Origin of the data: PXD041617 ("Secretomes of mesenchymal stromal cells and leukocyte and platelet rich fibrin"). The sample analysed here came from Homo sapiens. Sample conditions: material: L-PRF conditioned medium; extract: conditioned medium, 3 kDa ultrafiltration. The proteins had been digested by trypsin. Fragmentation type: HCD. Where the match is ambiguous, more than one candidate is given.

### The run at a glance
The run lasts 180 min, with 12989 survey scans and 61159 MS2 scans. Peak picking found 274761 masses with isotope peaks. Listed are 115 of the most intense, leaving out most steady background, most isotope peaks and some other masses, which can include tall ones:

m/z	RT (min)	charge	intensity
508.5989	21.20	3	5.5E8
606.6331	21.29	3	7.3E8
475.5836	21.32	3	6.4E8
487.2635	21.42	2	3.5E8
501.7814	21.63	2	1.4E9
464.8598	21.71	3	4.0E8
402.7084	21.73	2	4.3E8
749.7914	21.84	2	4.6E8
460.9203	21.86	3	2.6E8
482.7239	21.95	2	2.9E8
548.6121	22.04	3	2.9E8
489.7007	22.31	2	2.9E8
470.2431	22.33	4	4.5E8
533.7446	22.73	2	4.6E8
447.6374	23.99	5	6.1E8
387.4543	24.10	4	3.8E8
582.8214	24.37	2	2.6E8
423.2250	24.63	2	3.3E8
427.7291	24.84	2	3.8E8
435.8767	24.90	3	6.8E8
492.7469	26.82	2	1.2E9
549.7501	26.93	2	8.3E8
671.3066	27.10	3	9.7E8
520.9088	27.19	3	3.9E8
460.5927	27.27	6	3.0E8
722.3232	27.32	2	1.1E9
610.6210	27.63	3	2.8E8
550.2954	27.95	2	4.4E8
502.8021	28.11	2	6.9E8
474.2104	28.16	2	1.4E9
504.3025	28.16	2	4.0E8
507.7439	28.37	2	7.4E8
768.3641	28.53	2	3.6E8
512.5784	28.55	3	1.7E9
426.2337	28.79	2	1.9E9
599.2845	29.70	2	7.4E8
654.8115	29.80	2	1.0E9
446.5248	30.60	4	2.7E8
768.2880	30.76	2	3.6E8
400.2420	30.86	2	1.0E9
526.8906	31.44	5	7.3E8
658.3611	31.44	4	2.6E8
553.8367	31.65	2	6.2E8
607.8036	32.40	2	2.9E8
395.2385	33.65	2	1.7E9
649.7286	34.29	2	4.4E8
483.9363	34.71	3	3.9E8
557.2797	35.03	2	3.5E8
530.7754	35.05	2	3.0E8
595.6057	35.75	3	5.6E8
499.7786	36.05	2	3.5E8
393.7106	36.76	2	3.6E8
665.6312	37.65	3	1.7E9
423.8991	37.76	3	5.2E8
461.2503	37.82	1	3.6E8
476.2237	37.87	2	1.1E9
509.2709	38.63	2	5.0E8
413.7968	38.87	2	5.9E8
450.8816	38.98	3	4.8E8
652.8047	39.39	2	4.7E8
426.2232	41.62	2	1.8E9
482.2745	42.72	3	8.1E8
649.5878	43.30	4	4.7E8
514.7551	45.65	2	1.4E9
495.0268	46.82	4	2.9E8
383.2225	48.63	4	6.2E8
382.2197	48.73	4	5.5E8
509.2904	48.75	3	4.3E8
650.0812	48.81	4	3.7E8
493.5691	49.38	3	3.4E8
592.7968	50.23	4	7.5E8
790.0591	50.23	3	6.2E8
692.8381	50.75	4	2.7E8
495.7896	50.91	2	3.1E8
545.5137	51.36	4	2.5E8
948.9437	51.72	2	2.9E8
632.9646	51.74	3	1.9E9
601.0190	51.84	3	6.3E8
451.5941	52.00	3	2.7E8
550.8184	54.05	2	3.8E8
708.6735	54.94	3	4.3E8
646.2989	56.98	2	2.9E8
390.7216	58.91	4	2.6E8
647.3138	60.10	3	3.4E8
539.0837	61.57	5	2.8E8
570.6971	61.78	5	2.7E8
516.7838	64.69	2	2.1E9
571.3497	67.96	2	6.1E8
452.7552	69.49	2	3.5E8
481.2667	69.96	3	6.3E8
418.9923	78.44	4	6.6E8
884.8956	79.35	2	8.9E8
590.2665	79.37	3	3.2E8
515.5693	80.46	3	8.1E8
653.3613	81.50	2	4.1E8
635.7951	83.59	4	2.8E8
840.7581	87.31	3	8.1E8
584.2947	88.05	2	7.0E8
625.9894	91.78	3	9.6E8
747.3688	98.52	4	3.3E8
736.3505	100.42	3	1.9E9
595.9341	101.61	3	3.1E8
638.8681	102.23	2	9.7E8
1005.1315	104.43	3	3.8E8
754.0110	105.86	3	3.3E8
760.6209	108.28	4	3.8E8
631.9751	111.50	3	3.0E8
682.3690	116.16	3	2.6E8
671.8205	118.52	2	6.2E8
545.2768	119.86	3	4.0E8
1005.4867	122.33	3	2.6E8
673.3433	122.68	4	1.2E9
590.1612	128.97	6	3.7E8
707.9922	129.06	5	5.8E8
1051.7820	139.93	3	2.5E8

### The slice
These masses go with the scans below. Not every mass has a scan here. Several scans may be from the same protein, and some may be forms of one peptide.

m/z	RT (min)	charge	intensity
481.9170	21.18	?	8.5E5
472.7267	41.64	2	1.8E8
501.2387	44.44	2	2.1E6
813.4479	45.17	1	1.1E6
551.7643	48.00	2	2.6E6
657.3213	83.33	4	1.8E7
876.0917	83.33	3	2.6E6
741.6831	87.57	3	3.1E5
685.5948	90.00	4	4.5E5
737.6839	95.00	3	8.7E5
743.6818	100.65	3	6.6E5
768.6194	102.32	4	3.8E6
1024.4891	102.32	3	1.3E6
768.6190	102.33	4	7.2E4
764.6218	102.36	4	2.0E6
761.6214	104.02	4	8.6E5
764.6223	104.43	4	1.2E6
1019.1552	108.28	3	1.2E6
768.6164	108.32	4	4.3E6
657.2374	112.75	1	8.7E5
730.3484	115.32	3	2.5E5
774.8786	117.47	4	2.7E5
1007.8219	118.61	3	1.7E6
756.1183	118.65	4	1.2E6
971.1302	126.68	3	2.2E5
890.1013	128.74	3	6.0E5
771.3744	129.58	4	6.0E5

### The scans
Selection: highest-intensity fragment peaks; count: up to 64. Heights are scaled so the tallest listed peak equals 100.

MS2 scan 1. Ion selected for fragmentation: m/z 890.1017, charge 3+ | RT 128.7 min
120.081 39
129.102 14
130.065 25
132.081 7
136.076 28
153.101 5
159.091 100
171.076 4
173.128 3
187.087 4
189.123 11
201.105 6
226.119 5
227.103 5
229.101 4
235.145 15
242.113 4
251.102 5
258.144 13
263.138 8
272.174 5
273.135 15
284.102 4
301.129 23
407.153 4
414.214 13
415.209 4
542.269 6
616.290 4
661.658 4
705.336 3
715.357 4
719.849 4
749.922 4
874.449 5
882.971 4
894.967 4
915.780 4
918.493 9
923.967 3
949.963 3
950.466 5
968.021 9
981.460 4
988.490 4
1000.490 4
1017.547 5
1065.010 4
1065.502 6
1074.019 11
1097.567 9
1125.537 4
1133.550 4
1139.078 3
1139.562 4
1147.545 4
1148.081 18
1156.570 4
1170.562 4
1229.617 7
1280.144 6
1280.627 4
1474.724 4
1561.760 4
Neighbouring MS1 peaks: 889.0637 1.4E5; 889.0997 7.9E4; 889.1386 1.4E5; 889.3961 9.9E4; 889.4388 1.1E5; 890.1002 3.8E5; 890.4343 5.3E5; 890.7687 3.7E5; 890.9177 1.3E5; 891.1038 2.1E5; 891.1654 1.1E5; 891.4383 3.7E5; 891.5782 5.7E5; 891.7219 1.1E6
Top candidate: NWIQYKEGFGHLSPTGTTEFWLG, 90%
Source protein: Fibrinogen gamma chain (FGG, P02679)
Peak identities: imm(F) at 120.081, imm(Y) at 136.076, imm(W) at 159.091, y2 at 189.123, KE internal at 258.144, a2 at 273.135, b2-NH3 at 284.102, b2 at 301.129, b3 at 414.214, b4 at 542.269, b5 at 705.336, b17-H2O²⁺ at 949.963, b17-H2O²⁺ 13C at 950.466, b18-H2O²⁺ at 1000.490, b19-H2O²⁺ at 1065.010, b19-NH3²⁺ at 1065.502, b19²⁺ at 1074.019, b20²⁺ at 1147.545

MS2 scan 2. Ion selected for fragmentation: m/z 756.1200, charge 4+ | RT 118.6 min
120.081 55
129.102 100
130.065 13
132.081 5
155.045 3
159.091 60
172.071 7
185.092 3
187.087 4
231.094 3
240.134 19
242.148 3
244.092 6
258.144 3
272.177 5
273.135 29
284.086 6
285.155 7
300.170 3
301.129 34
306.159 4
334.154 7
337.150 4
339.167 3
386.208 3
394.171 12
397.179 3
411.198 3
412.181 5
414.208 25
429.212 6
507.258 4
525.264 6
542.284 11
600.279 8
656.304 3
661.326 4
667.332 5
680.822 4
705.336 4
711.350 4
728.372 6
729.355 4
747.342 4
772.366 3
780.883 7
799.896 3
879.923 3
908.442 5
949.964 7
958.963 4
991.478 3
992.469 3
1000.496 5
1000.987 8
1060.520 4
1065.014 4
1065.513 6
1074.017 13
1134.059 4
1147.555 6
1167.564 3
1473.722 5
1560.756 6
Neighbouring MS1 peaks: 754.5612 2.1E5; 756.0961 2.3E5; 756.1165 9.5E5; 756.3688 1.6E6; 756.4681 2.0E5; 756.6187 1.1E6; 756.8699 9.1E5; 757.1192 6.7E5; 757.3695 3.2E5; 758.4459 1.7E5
Relative to scan 1, the neutral mass is about 353.17 Da heavier. Recurring here: scan 1's b2, b3, b5, b19²⁺ and b20²⁺. Moved by the same mass: that scan's y2 to 542.284 (y5 here).
Top candidate: NWIQYKEGFGHLSPTGTTEFWLGNE[Dehydrated]K, 85%
Source protein: Fibrinogen gamma chain (FGG, P02679)
Peak identities: imm(F) at 120.081, y1-H2O at 129.102, imm(W) at 159.091, GN internal at 172.071, SP internal at 185.092, y2-H2O at 240.134, IQ internal at 242.148, y2 at 258.144, WI-CO internal at 272.177, a2 at 273.135, LGN internal at 285.155, WI internal at 300.170, b2 at 301.129, FW-CO internal at 306.159, FW internal at 334.154, y4-H2O at 411.198, y4-NH3 at 412.181, b3 at 414.208, y4 at 429.212, y5-NH3 at 525.264, y5 at 542.284, b11²⁺ at 680.822, b5 at 705.336, y6-NH3 at 711.350, y6 at 728.372, b13-NH3²⁺ at 772.366, b13²⁺ at 780.883, b15²⁺ at 879.923, b16²⁺ at 908.442, b17-H2O²⁺ at 949.964, b17²⁺ at 958.963, b18-H2O²⁺ at 1000.496, b18-NH3²⁺ at 1000.987, b19-H2O²⁺ at 1065.014, b19-NH3²⁺ at 1065.513, b19²⁺ at 1074.017, b20²⁺ at 1147.555, b12 at 1473.722, b13 at 1560.756

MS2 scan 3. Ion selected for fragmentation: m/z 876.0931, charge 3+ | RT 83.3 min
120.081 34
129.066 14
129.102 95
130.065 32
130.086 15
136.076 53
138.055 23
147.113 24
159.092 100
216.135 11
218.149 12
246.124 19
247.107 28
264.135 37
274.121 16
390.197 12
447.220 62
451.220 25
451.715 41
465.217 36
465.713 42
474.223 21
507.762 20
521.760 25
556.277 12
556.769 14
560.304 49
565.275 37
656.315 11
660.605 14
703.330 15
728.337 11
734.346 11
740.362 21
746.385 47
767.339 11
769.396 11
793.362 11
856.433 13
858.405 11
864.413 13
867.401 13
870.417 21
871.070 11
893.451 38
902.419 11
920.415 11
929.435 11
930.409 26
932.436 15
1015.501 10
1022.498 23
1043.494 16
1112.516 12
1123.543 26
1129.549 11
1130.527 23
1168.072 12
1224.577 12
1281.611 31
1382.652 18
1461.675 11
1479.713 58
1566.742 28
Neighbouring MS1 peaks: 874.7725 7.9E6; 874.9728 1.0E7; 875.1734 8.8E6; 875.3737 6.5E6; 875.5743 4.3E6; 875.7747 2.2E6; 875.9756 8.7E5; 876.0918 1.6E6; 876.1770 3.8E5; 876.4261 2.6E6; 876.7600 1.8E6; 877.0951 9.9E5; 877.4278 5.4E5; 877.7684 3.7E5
Top candidate: QYKEGFGHLSPTGTTEFWLGNEK, 99%
Source protein: Fibrinogen gamma chain (FGG, P02679)
Peak identities: imm(F) at 120.081, y1-H2O at 129.102, y1-NH3 at 130.086, imm(Y) at 136.076, y1 at 147.113, imm(W) at 159.092, a2 at 264.135, b2-H2O at 274.121, y3 at 390.197, y4 at 447.220, b8-H2O²⁺ at 465.217, b8-NH3²⁺ at 465.713, b8²⁺ at 474.223, b9-H2O²⁺ at 521.760, y5 at 560.304, b10-H2O²⁺ at 565.275, y13²⁺ at 740.362, y6 at 746.385, b16-H2O²⁺ at 858.405, parent-NH3³⁺ at 870.417, y7 at 893.451, b8-H2O at 929.435, b8-NH3 at 930.409, b17-NH3²⁺ at 932.436, y8 at 1022.498, b9-NH3 at 1043.494, y9 at 1123.543, b10-H2O at 1129.549, b10-NH3 at 1130.527, y21²⁺ at 1168.072, y11 at 1281.611, y12 at 1382.652, y13 at 1479.713, y14 at 1566.742

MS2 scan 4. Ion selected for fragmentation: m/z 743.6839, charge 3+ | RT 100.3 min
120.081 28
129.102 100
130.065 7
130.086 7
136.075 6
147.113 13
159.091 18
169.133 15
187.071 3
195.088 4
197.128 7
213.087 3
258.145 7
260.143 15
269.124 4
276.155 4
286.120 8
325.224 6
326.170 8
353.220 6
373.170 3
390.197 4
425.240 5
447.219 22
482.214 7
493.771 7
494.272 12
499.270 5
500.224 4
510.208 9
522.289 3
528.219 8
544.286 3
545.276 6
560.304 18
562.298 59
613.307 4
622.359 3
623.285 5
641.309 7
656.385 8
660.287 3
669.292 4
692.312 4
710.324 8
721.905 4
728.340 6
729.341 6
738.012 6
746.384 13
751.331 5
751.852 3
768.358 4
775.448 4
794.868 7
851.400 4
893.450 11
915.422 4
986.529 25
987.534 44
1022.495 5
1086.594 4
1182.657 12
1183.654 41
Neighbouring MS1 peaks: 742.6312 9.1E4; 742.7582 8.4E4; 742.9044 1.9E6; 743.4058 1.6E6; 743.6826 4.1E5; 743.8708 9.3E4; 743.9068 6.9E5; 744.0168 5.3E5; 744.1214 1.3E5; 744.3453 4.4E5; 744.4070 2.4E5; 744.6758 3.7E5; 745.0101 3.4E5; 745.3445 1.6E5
Compared with scan 3, this peptide measures about 397.23 Da lighter. Shared peaks include that scan's y1, y3, y4, y5, y6 and y7.
Top candidate: EGFGHLSPTGTTEFWLGNEK and a sodium ion in place of a proton (+21.982 Da), position not fixed by the fragments, 90%
Source protein: Fibrinogen gamma chain (FGG, P02679)
Peak identities: imm(F) at 120.081, y1-H2O at 129.102, y1-NH3 at 130.086, y1 at 147.113, imm(W) at 159.091, b2 at 187.071, y2-H2O at 258.145, y2 at 276.155, y3-NH3 at 373.170, y3 at 390.197, y4 at 447.219, a5 at 500.224, b5-H2O at 510.208, b5 at 528.219, y5 at 560.304, a6 at 613.307, b6-H2O at 623.285, b6 at 641.309, b7-H2O at 710.324, b7 at 728.340, parent-NH3³⁺ at 738.012, y6 at 746.384, y14²⁺ at 794.868, y15²⁺ at 851.400, y7 at 893.450

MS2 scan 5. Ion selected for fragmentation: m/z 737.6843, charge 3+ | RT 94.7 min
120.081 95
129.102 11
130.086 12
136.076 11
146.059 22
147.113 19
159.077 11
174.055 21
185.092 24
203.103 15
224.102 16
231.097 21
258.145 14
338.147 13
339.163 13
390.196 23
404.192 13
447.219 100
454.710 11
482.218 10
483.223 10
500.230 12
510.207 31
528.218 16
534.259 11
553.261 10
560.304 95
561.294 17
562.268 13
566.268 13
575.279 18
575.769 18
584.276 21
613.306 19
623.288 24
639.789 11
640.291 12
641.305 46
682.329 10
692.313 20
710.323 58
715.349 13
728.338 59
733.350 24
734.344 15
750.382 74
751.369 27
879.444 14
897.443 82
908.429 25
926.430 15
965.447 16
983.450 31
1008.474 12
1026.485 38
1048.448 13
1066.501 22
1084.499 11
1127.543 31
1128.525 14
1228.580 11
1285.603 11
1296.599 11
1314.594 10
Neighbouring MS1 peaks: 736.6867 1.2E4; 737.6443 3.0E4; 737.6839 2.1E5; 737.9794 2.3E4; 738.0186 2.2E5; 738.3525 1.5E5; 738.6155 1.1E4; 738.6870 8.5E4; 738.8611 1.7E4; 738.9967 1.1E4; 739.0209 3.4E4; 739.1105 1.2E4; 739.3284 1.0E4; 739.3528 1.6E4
Compared with scan 4, the neutral mass is about 18.00 Da lighter. Recurring here: scan 4's b5, b6, b7, y1, y3, y4 and y5.
Top candidate: EGFGHLSPTGTTEFW[Trp->Kynurenin]LGNEK, 90%
Source protein: Fibrinogen gamma chain (FGG, P02679)
Peak identities: imm(F) at 120.081, y1-H2O at 129.102, y1-NH3 at 130.086, y1 at 147.113, a2 at 159.077, SP internal at 185.092, TT internal at 203.103, TE internal at 231.097, y2-H2O at 258.145, FW[Trp->Kynurenin] internal at 338.147, y3 at 390.196, b8-H2O²⁺ at 404.192, y4 at 447.219, b9-H2O²⁺ at 454.710, b10-H2O²⁺ at 483.223, b5-H2O at 510.207, b5 at 528.218, y5 at 560.304, b12-H2O²⁺ at 584.276, a6 at 613.306, b6-H2O at 623.288, b6 at 641.305, b7-H2O at 710.323, b7 at 728.338, y6-NH3 at 733.350, y6 at 750.382, y7-H2O at 879.444, y7 at 897.443, b9-H2O at 908.429, b9 at 926.430, b10-H2O at 965.447, b10 at 983.450, y8-H2O at 1008.474, y8 at 1026.485, b11-H2O at 1066.501, b11 at 1084.499, y9 at 1127.543, y10 at 1228.580, y11 at 1285.603, b13-H2O at 1296.599, b13 at 1314.594

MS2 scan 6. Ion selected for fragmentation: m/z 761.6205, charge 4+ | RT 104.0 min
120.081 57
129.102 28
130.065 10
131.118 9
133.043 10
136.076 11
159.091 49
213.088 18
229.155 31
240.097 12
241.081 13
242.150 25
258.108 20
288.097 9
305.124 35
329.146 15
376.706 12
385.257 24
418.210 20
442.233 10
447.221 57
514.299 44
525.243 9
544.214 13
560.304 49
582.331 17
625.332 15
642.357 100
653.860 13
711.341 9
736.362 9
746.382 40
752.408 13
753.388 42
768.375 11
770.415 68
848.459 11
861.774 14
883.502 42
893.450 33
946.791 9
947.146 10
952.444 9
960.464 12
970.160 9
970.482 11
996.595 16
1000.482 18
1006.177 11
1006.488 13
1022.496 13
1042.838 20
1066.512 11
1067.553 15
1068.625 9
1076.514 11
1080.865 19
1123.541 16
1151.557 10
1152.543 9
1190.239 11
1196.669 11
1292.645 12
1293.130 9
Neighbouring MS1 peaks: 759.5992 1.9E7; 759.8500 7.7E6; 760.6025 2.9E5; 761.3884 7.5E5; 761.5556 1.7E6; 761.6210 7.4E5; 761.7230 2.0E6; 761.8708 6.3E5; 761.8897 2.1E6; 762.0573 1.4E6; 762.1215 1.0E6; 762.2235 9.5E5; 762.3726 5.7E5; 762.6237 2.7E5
Top candidate: NW[Trp->Kynurenin]IQYKEGFGHLSPTGTTEFWLGNEK, 40%
Source protein: Fibrinogen gamma chain (FGG, P02679), if the peptide is right
Peak identities: imm(F) at 120.081, y1-H2O at 129.102, imm(Y) at 136.076, imm(W) at 159.091, b2-NH3 at 288.097, b2 at 305.124, b3 at 418.210, y4 at 447.221, y5 at 560.304, y6 at 746.382, y7 at 893.450, b17-NH3²⁺ at 952.444, y8 at 1022.496, y9 at 1123.541, b9-H2O at 1152.543

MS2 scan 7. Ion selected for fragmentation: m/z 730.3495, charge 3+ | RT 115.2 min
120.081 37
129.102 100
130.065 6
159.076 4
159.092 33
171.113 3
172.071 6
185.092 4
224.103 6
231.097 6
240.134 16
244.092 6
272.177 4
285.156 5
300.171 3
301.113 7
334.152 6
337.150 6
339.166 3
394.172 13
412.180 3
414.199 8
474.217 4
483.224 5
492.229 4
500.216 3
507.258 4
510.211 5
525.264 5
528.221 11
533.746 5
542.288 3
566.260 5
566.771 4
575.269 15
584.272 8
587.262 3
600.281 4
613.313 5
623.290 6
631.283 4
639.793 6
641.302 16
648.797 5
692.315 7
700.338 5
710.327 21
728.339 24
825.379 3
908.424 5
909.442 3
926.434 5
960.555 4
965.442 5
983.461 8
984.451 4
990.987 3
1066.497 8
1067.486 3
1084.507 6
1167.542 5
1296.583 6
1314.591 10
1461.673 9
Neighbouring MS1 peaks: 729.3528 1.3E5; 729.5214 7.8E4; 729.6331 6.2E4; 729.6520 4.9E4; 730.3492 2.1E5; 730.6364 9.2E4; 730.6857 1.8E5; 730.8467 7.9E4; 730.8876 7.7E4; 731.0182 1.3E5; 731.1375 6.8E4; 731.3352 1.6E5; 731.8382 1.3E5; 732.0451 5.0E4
Top candidate: no peptide assigned

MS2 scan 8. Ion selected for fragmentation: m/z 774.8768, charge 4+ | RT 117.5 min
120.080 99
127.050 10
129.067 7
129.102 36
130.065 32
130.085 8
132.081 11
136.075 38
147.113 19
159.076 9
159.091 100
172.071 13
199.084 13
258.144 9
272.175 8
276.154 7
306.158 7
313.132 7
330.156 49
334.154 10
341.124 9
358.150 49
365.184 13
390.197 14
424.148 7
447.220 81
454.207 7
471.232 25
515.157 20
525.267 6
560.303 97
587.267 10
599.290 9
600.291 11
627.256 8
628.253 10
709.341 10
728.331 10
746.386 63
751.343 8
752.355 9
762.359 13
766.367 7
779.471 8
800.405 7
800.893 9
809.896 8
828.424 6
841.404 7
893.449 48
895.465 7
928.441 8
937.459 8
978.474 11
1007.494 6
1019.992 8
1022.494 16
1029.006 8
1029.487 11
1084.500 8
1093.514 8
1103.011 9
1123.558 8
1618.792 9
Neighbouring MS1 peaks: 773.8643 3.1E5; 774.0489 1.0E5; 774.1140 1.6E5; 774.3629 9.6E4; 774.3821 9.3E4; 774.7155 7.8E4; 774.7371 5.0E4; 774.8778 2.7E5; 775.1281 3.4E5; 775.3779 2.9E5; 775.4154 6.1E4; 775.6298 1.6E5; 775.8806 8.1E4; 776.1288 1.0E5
Compared with scan 3, the neutral mass is about 470.22 Da heavier. Recurring here: that scan's y1, y3, y4, y5, y6, y7, y8 and y9. Shifted by that mass, divided by the ion's charge: that scan's b8²⁺ to 709.341 (b11²⁺ here).
Top candidate: [Carbamidomethyl]-NWIQYKEGFGHLSPTGTTEFWLGNEK, 90%
Source protein: Fibrinogen gamma chain (FGG, P02679)
Peak identities: imm(F) at 120.080, y1-H2O at 129.102, y1-NH3 at 130.085, imm(Y) at 136.075, y1 at 147.113, TG internal at 159.076, imm(W) at 159.091, b1 at 172.071, y2-H2O at 258.144, y2 at 276.154, FW-CO internal at 306.158, a2 at 330.156, FW internal at 334.154, b2-NH3 at 341.124, b2 at 358.150, y6-NH3²⁺ at 365.184, y3 at 390.197, y4 at 447.220, b3-NH3 at 454.207, b3 at 471.232, y5 at 560.303, PTGTTE internal at 587.267, b4 at 599.290, b11²⁺ at 709.341, y6 at 746.386, b5 at 762.359, b13-NH3²⁺ at 800.893, y7 at 893.449, b16-NH3²⁺ at 928.441, y17²⁺ at 937.459, b17-H2O²⁺ at 978.474, y8 at 1022.494, b18-H2O²⁺ at 1029.006, b18-NH3²⁺ at 1029.487, b19-H2O²⁺ at 1093.514, y9 at 1123.558

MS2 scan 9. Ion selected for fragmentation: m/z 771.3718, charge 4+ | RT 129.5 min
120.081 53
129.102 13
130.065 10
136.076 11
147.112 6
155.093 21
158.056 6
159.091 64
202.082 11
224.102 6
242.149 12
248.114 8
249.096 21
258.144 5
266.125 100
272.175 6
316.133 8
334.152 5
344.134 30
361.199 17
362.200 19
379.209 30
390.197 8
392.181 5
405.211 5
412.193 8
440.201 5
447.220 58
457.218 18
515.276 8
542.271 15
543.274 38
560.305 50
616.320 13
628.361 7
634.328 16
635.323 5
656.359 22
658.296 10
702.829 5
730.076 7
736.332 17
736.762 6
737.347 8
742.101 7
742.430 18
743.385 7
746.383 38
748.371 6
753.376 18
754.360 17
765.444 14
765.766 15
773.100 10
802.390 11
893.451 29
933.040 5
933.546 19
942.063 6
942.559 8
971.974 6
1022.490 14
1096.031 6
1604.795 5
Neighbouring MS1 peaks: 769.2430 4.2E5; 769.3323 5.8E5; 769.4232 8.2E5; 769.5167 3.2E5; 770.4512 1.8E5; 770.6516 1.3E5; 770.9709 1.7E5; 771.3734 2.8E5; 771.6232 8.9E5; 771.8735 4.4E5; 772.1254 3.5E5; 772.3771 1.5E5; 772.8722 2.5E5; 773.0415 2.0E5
Top candidate: [Carbamyl]-NWIQYKEGFGHLSPTGTTEFWLGNEK, 40%
Source protein: Fibrinogen gamma chain (FGG, P02679), if the peptide is right
Peak identities: imm(F) at 120.081, y1-H2O at 129.102, imm(Y) at 136.076, y1 at 147.112, b1 at 158.056, imm(W) at 159.091, IQ internal at 242.149, y2-H2O at 258.144, FW internal at 334.152, b2 at 344.134, y3 at 390.197, IQY internal at 405.211, y4 at 447.220, b3 at 457.218, y5-NH3 at 543.274, y5 at 560.305, y6 at 746.383, b13²⁺ at 802.390, y7 at 893.451, y8 at 1022.490

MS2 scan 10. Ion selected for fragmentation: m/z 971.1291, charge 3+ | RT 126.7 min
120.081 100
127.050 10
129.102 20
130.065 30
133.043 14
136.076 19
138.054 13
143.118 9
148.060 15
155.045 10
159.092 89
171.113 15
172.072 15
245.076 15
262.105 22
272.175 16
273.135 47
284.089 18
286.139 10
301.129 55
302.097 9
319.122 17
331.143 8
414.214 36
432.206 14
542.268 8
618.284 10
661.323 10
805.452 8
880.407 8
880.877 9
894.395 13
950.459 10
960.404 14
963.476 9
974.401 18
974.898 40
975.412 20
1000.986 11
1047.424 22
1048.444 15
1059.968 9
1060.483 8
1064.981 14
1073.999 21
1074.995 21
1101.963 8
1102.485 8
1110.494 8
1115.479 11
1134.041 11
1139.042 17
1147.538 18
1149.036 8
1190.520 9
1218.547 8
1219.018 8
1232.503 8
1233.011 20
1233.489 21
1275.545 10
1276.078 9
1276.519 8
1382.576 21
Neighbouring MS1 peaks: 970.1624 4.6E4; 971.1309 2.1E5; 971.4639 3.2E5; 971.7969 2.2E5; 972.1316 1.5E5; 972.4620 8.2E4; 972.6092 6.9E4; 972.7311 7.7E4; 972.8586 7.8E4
Against scan 1, the neutral mass is about 243.08 Da heavier. Recurring here: scan 1's b2, b3, b4, b19²⁺ and b20²⁺. Shifted by that mass: that scan's y2 to 432.206 (y4 here).
Top candidate: NWIQYKEGFGHLSPTGTTEFWLGNE, 90%
Source protein: Fibrinogen gamma chain (FGG, P02679)
Peak identities: imm(F) at 120.081, imm(Y) at 136.076, LG-CO internal at 143.118, y1 at 148.060, imm(W) at 159.092, LG internal at 171.113, GN internal at 172.072, y2-NH3 at 245.076, y2 at 262.105, a2 at 273.135, SPT internal at 286.139, b2 at 301.129, y3-NH3 at 302.097, y3 at 319.122, b3 at 414.214, y4 at 432.206, b4 at 542.268, y5 at 618.284, y7 at 894.395, b17-NH3²⁺ at 950.459, b18-NH3²⁺ at 1000.986, b19-H2O²⁺ at 1064.981, b19²⁺ at 1073.999, b20-NH3²⁺ at 1139.042, b20²⁺ at 1147.538

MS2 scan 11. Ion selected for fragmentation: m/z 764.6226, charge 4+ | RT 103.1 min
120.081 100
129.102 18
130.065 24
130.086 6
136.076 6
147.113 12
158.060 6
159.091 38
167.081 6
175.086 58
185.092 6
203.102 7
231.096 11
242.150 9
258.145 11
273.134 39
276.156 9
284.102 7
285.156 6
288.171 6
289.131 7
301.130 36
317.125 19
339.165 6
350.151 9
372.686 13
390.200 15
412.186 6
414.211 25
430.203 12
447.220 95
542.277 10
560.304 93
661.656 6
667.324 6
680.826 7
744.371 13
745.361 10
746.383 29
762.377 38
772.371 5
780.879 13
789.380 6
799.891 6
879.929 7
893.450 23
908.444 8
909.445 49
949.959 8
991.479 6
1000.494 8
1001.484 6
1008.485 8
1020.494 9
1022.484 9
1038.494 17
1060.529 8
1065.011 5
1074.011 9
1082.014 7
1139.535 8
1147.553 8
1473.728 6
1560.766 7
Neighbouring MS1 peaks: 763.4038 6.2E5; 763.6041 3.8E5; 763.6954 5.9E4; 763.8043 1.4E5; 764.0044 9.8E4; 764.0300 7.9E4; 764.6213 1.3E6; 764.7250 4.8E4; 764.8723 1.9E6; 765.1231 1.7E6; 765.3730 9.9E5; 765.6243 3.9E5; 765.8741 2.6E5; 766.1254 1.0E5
Relative to scan 8, the neutral mass is about 41.02 Da lighter. The peaks in common include that scan's y1, y2, y3, y4 and y5.
Top candidate: NWIQYKEGFGHLSPTGTTEFW[Oxidation]LGNEK, 75%
Source protein: Fibrinogen gamma chain (FGG, P02679), if the peptide is right
Peak identities: imm(F) at 120.081, y1-H2O at 129.102, y1-NH3 at 130.086, imm(Y) at 136.076, y1 at 147.113, imm(W) at 159.091, SP-H2O internal at 167.081, SP internal at 185.092, TT internal at 203.102, TE internal at 231.096, IQ internal at 242.150, y2-H2O at 258.145, a2 at 273.134, y2 at 276.156, b2-NH3 at 284.102, LGN internal at 285.156, b2 at 301.130, FW[Oxidation] internal at 350.151, y6-H2O²⁺ at 372.686, y3 at 390.200, b3 at 414.211, y4 at 447.220, b4 at 542.277, y5 at 560.304, b11²⁺ at 680.826, y6-H2O at 744.371, y6-NH3 at 745.361, y6 at 762.377, b13-NH3²⁺ at 772.371, b13²⁺ at 780.879, b15²⁺ at 879.929, b16²⁺ at 908.444, y7 at 909.445, b17-H2O²⁺ at 949.959, b18-H2O²⁺ at 1000.494, b8-H2O at 1001.484, y8 at 1038.494, b19-H2O²⁺ at 1065.011, b19²⁺ at 1074.011, y9 at 1139.535, b20²⁺ at 1147.553, b12 at 1473.728, b13 at 1560.766

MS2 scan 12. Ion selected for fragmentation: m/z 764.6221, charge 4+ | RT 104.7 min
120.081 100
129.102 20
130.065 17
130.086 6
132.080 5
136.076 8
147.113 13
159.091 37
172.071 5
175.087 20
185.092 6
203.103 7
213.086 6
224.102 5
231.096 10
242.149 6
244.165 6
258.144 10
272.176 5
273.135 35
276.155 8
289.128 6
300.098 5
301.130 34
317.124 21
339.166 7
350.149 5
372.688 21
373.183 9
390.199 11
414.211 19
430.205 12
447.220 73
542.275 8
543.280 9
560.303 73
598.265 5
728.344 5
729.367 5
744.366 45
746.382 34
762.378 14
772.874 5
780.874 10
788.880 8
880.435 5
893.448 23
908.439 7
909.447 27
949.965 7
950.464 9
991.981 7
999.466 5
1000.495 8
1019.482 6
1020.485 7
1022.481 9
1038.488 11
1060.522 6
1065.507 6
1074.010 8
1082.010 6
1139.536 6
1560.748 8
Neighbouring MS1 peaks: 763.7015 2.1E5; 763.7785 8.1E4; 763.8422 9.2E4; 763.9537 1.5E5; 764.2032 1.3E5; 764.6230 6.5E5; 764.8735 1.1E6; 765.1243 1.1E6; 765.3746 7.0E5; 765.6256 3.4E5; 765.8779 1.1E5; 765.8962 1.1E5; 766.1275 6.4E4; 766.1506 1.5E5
Against scan 8, the neutral mass is about 41.02 Da lighter. Shared peaks include that scan's y1, y2, y3, y4 and y5.
Top candidate: NWIQYKEGFGHLSPTGTTEFW[Oxidation]LGNEK, 70%
Source protein: Fibrinogen gamma chain (FGG, P02679), if the peptide is right
Peak identities: imm(F) at 120.081, y1-H2O at 129.102, y1-NH3 at 130.086, imm(Y) at 136.076, y1 at 147.113, imm(W) at 159.091, GN internal at 172.071, SP internal at 185.092, TT internal at 203.103, TE-H2O internal at 213.086, TE internal at 231.096, IQ internal at 242.149, y2-H2O at 258.144, a2 at 273.135, y2 at 276.155, b2 at 301.130, FW[Oxidation] internal at 350.149, y6-H2O²⁺ at 372.688, y6-NH3²⁺ at 373.183, y3 at 390.199, b3 at 414.211, y4 at 447.220, b4 at 542.275, y5-NH3 at 543.280, y5 at 560.303, y6-H2O at 744.366, y6 at 762.378, b16²⁺ at 908.439, y7 at 909.447, b17-H2O²⁺ at 949.965, b17-H2O²⁺ 13C at 950.464, b18-H2O²⁺ at 1000.495, y8-H2O at 1020.485, y8 at 1038.488, b19-NH3²⁺ at 1065.507, b19²⁺ at 1074.010, y9 at 1139.536, b13 at 1560.748

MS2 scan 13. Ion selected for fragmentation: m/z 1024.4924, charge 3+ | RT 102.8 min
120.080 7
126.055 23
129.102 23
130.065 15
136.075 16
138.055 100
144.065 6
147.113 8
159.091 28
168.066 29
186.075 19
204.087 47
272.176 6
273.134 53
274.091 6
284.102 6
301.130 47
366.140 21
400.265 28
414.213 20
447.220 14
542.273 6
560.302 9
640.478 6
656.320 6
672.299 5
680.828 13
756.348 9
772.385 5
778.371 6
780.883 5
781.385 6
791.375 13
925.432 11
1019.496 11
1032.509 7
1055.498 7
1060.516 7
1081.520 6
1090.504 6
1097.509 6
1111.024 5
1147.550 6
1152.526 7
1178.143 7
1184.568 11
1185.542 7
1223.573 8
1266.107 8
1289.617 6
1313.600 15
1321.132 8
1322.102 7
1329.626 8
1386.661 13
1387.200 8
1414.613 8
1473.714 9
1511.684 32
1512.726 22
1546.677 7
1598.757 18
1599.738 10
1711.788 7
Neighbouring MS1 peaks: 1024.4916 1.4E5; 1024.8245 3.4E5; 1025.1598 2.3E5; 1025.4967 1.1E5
Relative to scan 8, the neutral mass is about 25.02 Da lighter. Recurring here: that scan's y1, y4 and y5.
Top candidate: NWIQYKEGFGHLSPTGTTEFW[Dioxidation]LGNEK, 90%
Source protein: Fibrinogen gamma chain (FGG, P02679)
Peak identities: imm(F) at 120.080, y1-H2O at 129.102, imm(Y) at 136.075, y1 at 147.113, imm(W) at 159.091, a2 at 273.134, b2-NH3 at 284.102, b2 at 301.130, b3 at 414.213, y4 at 447.220, b4 at 542.273, y5 at 560.302, b11²⁺ at 680.828, y13²⁺ at 756.348, y6 at 778.371, b13²⁺ at 780.883, b13²⁺ 13C at 781.385, y7 at 925.432, b8 at 1019.496, y19²⁺ at 1055.498, y20-H2O²⁺ at 1111.024, b20²⁺ at 1147.550, b10 at 1223.573, y11 at 1313.600, y23-NH3²⁺ at 1321.132, y23²⁺ at 1329.626, b12 at 1473.714, y13 at 1511.684, y14 at 1598.757

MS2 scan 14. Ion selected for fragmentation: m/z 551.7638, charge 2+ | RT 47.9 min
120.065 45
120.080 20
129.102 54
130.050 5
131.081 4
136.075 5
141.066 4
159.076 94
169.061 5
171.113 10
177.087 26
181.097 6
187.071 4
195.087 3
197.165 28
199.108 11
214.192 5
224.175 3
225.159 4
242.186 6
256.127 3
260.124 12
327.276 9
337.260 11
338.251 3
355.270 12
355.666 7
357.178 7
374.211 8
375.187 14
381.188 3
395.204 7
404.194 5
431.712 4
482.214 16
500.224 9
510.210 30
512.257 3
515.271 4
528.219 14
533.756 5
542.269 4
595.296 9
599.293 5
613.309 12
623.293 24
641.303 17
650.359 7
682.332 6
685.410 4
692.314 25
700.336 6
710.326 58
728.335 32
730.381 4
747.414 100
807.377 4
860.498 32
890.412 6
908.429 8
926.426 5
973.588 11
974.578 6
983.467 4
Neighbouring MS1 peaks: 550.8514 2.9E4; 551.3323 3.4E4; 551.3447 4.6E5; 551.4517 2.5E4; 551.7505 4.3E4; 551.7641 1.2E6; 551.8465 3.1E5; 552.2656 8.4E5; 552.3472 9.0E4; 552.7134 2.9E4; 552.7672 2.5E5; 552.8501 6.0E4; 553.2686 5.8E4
Compared with scan 5, this peptide measures about 1108.52 Da lighter. The peaks in common include that scan's b5, b6 and b7. Moved by the same mass: scan 5's y10 to 120.065 (y1 here), y11 to 177.087 (y2 here).
Top candidate: EGFGHLSPTGT, 99%
Source protein: Fibrinogen gamma chain (FGG, P02679)
Peak identities: y1 at 120.065, imm(F) at 120.080, a2 at 159.076, b2-H2O at 169.061, PT-CO internal at 171.113, y2 at 177.087, PT-H2O internal at 181.097, b2 at 187.071, GH internal at 195.087, PT internal at 199.108, PTG internal at 256.127, y3-H2O at 260.124, b7-H2O²⁺ at 355.666, y4-H2O at 357.178, y4 at 375.187, GHLS internal at 395.204, b8-H2O²⁺ at 404.194, a5 at 500.224, b5-H2O at 510.210, b5 at 528.219, a6 at 613.309, b6-H2O at 623.293, b6 at 641.303, a7 at 700.336, b7-H2O at 710.326, b7 at 728.335, b8-H2O at 807.377, b9-H2O at 908.429

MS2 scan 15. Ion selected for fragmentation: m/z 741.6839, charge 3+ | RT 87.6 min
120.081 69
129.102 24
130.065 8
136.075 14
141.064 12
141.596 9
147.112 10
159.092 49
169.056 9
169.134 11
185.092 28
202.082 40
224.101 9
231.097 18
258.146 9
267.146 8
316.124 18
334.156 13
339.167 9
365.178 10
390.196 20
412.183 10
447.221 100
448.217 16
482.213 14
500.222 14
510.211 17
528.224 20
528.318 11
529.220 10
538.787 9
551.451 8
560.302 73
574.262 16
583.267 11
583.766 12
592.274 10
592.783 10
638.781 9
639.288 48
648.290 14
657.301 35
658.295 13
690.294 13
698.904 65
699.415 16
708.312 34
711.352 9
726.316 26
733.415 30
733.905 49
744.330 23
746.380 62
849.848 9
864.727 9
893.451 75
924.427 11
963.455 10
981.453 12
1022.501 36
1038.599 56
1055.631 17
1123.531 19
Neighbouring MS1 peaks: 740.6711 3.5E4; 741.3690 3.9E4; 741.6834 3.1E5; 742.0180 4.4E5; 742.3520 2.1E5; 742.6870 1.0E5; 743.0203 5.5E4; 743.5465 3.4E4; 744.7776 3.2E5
Top candidate: EGFGH[Oxidation]LSPTGTTEFWLGNEK, 25%
Source protein: Fibrinogen gamma chain (FGG, P02679), if the peptide is right
Peak identities: imm(F) at 120.081, y1-H2O at 129.102, y1 at 147.112, imm(W) at 159.092, SP internal at 185.092, TE internal at 231.097, y2-H2O at 258.146, H[Oxidation]L internal at 267.146, b3-H2O at 316.124, FW internal at 334.156, y6-NH3²⁺ at 365.178, y3 at 390.196, b8-H2O²⁺ at 412.183, y4 at 447.221, b10²⁺ at 500.222, y5 at 560.302, b12-H2O²⁺ at 592.274, b6-H2O at 639.288, b6 at 657.301, b7-H2O at 726.316, b7 at 744.330, y6 at 746.380, y7 at 893.451, b9-H2O at 924.427, b10-H2O at 981.453, y8 at 1022.501, y9 at 1123.531

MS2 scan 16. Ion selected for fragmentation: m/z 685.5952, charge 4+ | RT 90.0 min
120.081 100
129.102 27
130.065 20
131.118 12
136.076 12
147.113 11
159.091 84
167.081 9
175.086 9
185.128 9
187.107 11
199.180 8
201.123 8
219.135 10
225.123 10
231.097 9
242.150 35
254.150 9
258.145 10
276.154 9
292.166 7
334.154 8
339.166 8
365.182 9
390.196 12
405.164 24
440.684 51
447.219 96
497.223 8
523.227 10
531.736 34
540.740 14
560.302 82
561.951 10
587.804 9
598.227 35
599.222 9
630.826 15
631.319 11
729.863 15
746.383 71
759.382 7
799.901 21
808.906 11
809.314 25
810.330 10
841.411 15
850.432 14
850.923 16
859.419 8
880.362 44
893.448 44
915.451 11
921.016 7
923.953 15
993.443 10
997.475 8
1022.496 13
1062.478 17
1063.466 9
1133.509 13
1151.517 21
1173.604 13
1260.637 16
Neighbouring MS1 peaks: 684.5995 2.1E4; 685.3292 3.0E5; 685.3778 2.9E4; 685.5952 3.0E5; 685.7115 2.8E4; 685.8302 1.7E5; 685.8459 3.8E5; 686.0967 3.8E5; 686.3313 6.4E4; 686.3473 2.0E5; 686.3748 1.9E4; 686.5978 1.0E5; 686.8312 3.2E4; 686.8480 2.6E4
Against scan 3, the neutral mass is about 113.09 Da heavier. The peaks in common include scan 3's y1, y3, y4, y5, y6, y7 and y8.
Top candidate: IQYKEGFGHLSPTGTTEFWLGNEK, 90%
Source protein: Fibrinogen gamma chain (FGG, P02679)
Peak identities: imm(F) at 120.081, y1-H2O at 129.102, imm(Y) at 136.076, y1 at 147.113, imm(W) at 159.091, LS internal at 201.123, b2-NH3 at 225.123, TE internal at 231.097, b2 at 242.150, y2-H2O at 258.145, y2 at 276.154, YK internal at 292.166, FW internal at 334.154, y6-NH3²⁺ at 365.182, y3 at 390.196, y4 at 447.219, y5 at 560.302, b11²⁺ at 630.826, b13²⁺ at 729.863, y6 at 746.383, b15-H2O²⁺ at 799.901, b15²⁺ at 808.906, b16-H2O²⁺ at 850.432, b16-NH3²⁺ at 850.923, b16²⁺ at 859.419, y7 at 893.448, b17²⁺ at 923.953, b18²⁺ at 997.475, y8 at 1022.496, b10 at 1173.604, b11 at 1260.637

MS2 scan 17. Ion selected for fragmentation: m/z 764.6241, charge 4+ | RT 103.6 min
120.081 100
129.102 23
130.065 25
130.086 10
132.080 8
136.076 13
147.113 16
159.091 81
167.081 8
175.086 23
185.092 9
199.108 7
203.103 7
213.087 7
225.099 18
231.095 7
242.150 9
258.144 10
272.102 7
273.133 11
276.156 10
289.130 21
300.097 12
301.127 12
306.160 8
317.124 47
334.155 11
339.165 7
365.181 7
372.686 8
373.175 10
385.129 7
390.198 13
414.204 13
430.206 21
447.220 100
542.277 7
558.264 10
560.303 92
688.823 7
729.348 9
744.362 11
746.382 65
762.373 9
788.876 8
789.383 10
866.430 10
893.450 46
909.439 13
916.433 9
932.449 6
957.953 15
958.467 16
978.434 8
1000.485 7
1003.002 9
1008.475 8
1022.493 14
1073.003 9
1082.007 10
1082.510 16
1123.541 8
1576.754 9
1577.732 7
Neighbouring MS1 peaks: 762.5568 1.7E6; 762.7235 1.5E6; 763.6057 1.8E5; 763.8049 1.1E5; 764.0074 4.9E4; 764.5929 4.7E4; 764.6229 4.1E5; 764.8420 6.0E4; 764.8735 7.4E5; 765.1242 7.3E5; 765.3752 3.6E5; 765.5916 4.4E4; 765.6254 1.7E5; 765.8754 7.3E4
Relative to scan 8, the neutral mass is about 41.01 Da lighter. The peaks in common include scan 8's y2, y3, y4, y5, y6, y7, y8 and y9. Moved by the same mass, divided by the ion's charge: scan 8's b11²⁺ to 688.823.
Top candidate: NW[Oxidation]IQYKEGFGHLSPTGTTEFWLGNEK, 75%
Source protein: Fibrinogen gamma chain (FGG, P02679), if the peptide is right
Peak identities: imm(F) at 120.081, y1-H2O at 129.102, y1-NH3 at 130.086, imm(Y) at 136.076, y1 at 147.113, imm(W) at 159.091, SP-H2O internal at 167.081, SP internal at 185.092, PT internal at 199.108, TT internal at 203.103, TE-H2O internal at 213.087, TE internal at 231.095, IQ internal at 242.150, y2-H2O at 258.144, y2 at 276.156, a2 at 289.130, b2-NH3 at 300.097, FW-CO internal at 306.160, b2 at 317.124, FW internal at 334.155, y6-NH3²⁺ at 365.181, y3-NH3 at 373.175, y3 at 390.198, b3 at 430.206, y4 at 447.220, b4 at 558.264, y5 at 560.303, b11²⁺ at 688.823, y6 at 746.382, b13²⁺ at 788.876, b13²⁺ 13C at 789.383, y7 at 893.450, b16²⁺ at 916.433, b17-H2O²⁺ at 957.953, b18-H2O²⁺ at 1008.475, y8 at 1022.493, b19-H2O²⁺ at 1073.003, b19²⁺ at 1082.007, b19²⁺ 13C at 1082.510, y9 at 1123.541, b13 at 1576.754

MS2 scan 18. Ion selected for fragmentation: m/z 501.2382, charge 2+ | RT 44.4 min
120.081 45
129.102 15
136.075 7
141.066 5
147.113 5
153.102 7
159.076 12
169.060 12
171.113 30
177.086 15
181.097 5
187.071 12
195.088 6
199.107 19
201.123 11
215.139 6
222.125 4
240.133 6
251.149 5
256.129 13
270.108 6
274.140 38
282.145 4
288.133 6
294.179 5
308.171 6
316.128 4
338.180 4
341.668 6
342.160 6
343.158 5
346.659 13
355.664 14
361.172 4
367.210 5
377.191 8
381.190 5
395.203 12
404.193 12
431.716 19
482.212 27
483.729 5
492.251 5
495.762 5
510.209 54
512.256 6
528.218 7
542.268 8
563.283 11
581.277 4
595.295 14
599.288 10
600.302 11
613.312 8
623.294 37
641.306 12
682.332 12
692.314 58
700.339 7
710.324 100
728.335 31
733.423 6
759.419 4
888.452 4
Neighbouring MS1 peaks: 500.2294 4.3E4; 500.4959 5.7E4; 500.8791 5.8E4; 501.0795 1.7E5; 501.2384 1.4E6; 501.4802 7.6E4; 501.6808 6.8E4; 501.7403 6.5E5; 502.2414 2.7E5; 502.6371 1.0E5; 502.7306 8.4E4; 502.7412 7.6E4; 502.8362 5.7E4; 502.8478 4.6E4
Relative to scan 14, this peptide measures about 101.05 Da lighter. The peaks in common include that scan's b2, b5, b6 and b7. Moved by the same mass: scan 14's y4 to 274.140 (y3 here).
Top candidate: EGFGHLSPTG, 99%
Source protein: Fibrinogen gamma chain (FGG, P02679)
Peak identities: imm(F) at 120.081, a2 at 159.076, b2-H2O at 169.060, PT-CO internal at 171.113, y2 at 177.086, PT-H2O internal at 181.097, b2 at 187.071, GH internal at 195.088, PT internal at 199.107, LS internal at 201.123, HL internal at 251.149, y3-H2O at 256.129, y3 at 274.140, GHL internal at 308.171, b3-H2O at 316.128, HLS internal at 338.180, y4-H2O at 343.158, b7-H2O²⁺ at 355.664, y4 at 361.172, GHLS internal at 395.203, b8-H2O²⁺ at 404.193, b5-H2O at 510.209, b5 at 528.218, a6 at 613.312, b6-H2O at 623.294, b6 at 641.306, a7 at 700.339, b7-H2O at 710.324, b7 at 728.335

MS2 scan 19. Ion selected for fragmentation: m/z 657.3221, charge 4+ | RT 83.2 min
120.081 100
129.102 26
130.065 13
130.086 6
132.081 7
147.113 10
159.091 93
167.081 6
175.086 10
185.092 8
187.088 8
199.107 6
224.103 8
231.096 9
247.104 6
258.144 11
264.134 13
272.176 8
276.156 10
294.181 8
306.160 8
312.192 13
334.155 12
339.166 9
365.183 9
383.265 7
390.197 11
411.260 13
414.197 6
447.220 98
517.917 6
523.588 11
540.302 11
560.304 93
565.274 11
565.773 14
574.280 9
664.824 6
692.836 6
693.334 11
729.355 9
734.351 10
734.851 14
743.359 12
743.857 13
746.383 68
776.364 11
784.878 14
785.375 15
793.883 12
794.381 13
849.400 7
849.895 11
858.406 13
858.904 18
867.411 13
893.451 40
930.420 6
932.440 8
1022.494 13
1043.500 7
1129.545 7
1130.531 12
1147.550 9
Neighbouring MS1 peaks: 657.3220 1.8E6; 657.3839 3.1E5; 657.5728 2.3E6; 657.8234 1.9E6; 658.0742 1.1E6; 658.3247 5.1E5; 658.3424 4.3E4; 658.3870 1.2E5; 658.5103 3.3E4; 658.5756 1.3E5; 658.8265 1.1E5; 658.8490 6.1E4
The same neutral mass as scan 3, at another charge and at about the same time. Recurring here: scan 3's y1, y3, y4, y5, y6, y7 and y8.
Top candidate: QYKEGFGHLSPTGTTEFWLGNEK, 90%
Source protein: Fibrinogen gamma chain (FGG, P02679)
Peak identities: imm(F) at 120.081, y1-H2O at 129.102, y1-NH3 at 130.086, y1 at 147.113, imm(W) at 159.091, SP-H2O internal at 167.081, SP internal at 185.092, y3-NH3²⁺ at 187.088, PT internal at 199.107, TE internal at 231.096, y2-H2O at 258.144, a2 at 264.134, y2 at 276.156, FW-CO internal at 306.160, FW internal at 334.155, y6-NH3²⁺ at 365.183, y3 at 390.197, LGNE internal at 414.197, y4 at 447.220, y5 at 560.304, b10-H2O²⁺ at 565.274, b10-H2O²⁺ 13C at 565.773, b10²⁺ at 574.280, b13-H2O²⁺ at 692.836, y19³⁺ at 693.334, y6-NH3 at 729.355, b14-H2O²⁺ at 743.359, b14-NH3²⁺ at 743.857, y6 at 746.383, b15-H2O²⁺ at 793.883, b15-NH3²⁺ at 794.381, b16-H2O²⁺ at 858.406, b16-NH3²⁺ at 858.904, b16²⁺ at 867.411, y7 at 893.451, y8 at 1022.494, b9-NH3 at 1043.500, b10-H2O at 1129.545, b10-NH3 at 1130.531, b10 at 1147.550

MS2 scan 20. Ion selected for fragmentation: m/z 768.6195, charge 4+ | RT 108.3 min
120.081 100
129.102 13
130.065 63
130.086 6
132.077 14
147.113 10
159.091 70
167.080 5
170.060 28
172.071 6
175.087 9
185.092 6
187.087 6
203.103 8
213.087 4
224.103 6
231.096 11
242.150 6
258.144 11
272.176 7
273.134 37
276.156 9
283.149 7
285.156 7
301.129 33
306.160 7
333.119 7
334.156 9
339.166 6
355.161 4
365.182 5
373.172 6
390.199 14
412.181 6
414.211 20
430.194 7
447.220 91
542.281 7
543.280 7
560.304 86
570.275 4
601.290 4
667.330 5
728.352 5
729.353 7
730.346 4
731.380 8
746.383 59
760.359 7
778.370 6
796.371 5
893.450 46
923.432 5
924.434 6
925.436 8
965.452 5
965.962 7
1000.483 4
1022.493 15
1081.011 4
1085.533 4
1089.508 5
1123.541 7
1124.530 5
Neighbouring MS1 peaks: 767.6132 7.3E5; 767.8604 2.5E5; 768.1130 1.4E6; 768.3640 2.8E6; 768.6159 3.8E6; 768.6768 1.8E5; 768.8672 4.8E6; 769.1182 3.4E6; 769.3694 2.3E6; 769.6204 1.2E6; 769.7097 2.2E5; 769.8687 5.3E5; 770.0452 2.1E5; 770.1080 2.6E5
Top candidate: no reliable match

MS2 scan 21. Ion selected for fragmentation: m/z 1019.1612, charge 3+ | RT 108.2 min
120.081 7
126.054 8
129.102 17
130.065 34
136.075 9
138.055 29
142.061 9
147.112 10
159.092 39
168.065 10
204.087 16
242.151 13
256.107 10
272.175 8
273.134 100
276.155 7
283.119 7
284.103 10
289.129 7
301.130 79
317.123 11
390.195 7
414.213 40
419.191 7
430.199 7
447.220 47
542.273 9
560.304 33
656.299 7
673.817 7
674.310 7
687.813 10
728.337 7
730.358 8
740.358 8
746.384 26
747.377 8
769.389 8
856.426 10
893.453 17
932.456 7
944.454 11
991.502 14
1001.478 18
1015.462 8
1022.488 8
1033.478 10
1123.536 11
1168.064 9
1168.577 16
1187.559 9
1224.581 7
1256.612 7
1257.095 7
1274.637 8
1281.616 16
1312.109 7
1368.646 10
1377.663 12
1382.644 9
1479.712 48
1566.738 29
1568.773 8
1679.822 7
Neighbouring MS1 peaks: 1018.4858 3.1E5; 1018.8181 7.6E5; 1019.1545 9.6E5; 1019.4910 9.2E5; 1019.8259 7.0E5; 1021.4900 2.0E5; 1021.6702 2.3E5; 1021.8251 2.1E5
Top candidate: no reliable match

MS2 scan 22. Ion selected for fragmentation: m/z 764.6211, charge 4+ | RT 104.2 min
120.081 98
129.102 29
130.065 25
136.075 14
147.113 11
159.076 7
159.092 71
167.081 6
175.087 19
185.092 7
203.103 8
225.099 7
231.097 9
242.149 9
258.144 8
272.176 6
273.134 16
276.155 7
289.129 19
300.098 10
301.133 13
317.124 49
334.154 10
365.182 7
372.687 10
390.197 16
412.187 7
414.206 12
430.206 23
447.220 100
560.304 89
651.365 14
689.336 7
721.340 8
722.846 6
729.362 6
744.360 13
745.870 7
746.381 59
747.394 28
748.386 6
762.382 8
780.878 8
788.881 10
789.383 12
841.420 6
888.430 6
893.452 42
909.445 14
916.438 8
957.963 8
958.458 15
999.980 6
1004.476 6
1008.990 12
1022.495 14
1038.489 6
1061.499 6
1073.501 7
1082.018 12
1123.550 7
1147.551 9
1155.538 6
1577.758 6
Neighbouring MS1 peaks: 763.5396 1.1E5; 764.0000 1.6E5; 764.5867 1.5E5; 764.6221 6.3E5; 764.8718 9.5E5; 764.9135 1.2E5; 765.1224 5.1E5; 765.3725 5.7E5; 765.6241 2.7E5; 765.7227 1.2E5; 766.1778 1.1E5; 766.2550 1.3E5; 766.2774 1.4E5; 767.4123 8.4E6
Against scan 8, the neutral mass is about 41.02 Da lighter. Shared peaks include scan 8's y2, y3, y4, y5, y6, y7, y8 and y9. Moved by the same mass: that scan's b2 to 317.124, b3 to 430.206, b5 to 721.340.
Top candidate: NW[Oxidation]IQYKEGFGHLSPTGTTEFWLGNEK, 75%
Source protein: Fibrinogen gamma chain (FGG, P02679), if the peptide is right
Peak identities: imm(F) at 120.081, y1-H2O at 129.102, imm(Y) at 136.075, y1 at 147.113, TG internal at 159.076, imm(W) at 159.092, SP-H2O internal at 167.081, SP internal at 185.092, TT internal at 203.103, TE internal at 231.097, IQ internal at 242.149, y2-H2O at 258.144, y2 at 276.155, a2 at 289.129, b2-NH3 at 300.098, b2 at 317.124, FW internal at 334.154, y6-NH3²⁺ at 365.182, y3 at 390.197, b3 at 430.206, y4 at 447.220, y5 at 560.304, b5 at 721.340, y6-NH3 at 729.362, y6 at 746.381, b13²⁺ at 788.881, b13²⁺ 13C at 789.383, y7 at 893.452, b16²⁺ at 916.438, b17-H2O²⁺ at 957.963, b17-NH3²⁺ at 958.458, y8-H2O at 1004.476, y8 at 1022.495, b19-NH3²⁺ at 1073.501, b19²⁺ at 1082.018, y9 at 1123.550, b20²⁺ at 1155.538

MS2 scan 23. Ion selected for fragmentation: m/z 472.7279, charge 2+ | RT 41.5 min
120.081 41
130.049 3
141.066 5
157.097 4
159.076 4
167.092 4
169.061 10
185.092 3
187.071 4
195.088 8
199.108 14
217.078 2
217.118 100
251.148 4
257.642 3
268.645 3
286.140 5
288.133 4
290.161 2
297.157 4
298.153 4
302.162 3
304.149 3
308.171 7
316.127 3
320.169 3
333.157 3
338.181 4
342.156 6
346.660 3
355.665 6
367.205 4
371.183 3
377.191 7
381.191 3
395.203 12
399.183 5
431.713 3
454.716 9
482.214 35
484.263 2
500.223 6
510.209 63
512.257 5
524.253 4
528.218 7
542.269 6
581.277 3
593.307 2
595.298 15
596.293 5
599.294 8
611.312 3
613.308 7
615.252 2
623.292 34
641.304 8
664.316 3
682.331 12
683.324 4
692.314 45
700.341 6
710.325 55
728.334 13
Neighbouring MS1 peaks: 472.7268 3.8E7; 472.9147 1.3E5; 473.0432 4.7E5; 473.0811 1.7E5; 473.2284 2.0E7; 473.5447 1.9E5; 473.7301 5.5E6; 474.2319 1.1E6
Relative to scan 18, this peptide measures about 57.02 Da lighter. The peaks in common include that scan's b2, b5, b6 and b7. Moved by the same mass: that scan's y3 to 217.118 (y2 here), y4 to 304.149 (y3 here).
Top candidate: EGFGHLSPT, 99%
Source protein: Fibrinogen gamma chain (FGG, P02679)
Peak identities: imm(F) at 120.081, SP-CO internal at 157.097, a2 at 159.076, GH-CO internal at 167.092, b2-H2O at 169.061, SP internal at 185.092, b2 at 187.071, GH internal at 195.088, y2-H2O at 199.108, y2 at 217.118, HL internal at 251.148, y5-H2O²⁺ at 268.645, y3-H2O at 286.140, y6-H2O²⁺ at 297.157, y3 at 304.149, GHL internal at 308.171, b3-H2O at 316.127, HLS-H2O internal at 320.169, HLS internal at 338.181, FGH internal at 342.156, b7-H2O²⁺ at 355.665, GHLS internal at 395.203, a5 at 500.223, b5-H2O at 510.209, b5 at 528.218, y6-H2O at 593.307, y6 at 611.312, a6 at 613.308, b6-H2O at 623.292, b6 at 641.304, a7 at 700.341, b7-H2O at 710.325, b7 at 728.334

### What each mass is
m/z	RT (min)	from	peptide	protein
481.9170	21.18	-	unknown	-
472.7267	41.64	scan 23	EGFGHLSPT	FGG
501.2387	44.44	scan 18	EGFGHLSPTG	FGG
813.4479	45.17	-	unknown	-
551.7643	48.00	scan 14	EGFGHLSPTGT	FGG
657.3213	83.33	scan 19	QYKEGFGHLSPTGTTEFWLGNEK	FGG
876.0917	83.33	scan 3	QYKEGFGHLSPTGTTEFWLGNEK	FGG
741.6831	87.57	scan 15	EGFGH[Oxidation]LSPTGTTEFWLGNEK (only a guess)	FGG, if the peptide is right
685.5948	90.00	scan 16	IQYKEGFGHLSPTGTTEFWLGNEK	FGG
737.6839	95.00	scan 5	EGFGHLSPTGTTEFW[Trp->Kynurenin]LGNEK	FGG
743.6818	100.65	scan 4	EGFGHLSPTGTTEFWLGNEK + a sodium ion in place of a proton (+21.982 Da) (site open)	FGG
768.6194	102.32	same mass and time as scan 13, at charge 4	NWIQYKEGFGHLSPTGTTEFW[Dioxidation]LGNEK	FGG
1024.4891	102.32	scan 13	NWIQYKEGFGHLSPTGTTEFW[Dioxidation]LGNEK	FGG
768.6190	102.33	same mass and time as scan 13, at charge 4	NWIQYKEGFGHLSPTGTTEFW[Dioxidation]LGNEK	FGG
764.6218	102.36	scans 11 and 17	NWIQYKEGFGHLSPTGTTEFW[Oxidation]LGNEK (uncertain)	FGG, if the peptide is right
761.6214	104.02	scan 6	NW[Trp->Kynurenin]IQYKEGFGHLSPTGTTEFWLGNEK (only a guess)	FGG, if the peptide is right
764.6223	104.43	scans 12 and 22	NW[Oxidation]IQYKEGFGHLSPTGTTEFWLGNEK (uncertain)	FGG, if the peptide is right
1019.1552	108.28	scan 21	unknown	-
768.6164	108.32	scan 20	unknown	-
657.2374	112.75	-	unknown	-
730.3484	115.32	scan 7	unknown	-
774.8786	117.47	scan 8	[Carbamidomethyl]-NWIQYKEGFGHLSPTGTTEFWLGNEK	FGG
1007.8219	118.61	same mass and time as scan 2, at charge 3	NWIQYKEGFGHLSPTGTTEFWLGNE[Dehydrated]K	FGG
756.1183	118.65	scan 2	NWIQYKEGFGHLSPTGTTEFWLGNE[Dehydrated]K	FGG
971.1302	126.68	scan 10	NWIQYKEGFGHLSPTGTTEFWLGNE	FGG
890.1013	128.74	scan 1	NWIQYKEGFGHLSPTGTTEFWLG	FGG
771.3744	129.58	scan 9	[Carbamyl]-NWIQYKEGFGHLSPTGTTEFWLGNEK (only a guess)	FGG, if the peptide is right

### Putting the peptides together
- Scans 1, 2, 3, 4, 5, 8, 10, 13, 14, 16, 18, 19 and 23: 9 peptides of Fibrinogen gamma chain (FGG, P02679). These scans cover residues 233-258 of its 453 residues. Scans 6, 9, 11, 12, 15, 17 and 22 may belong here too.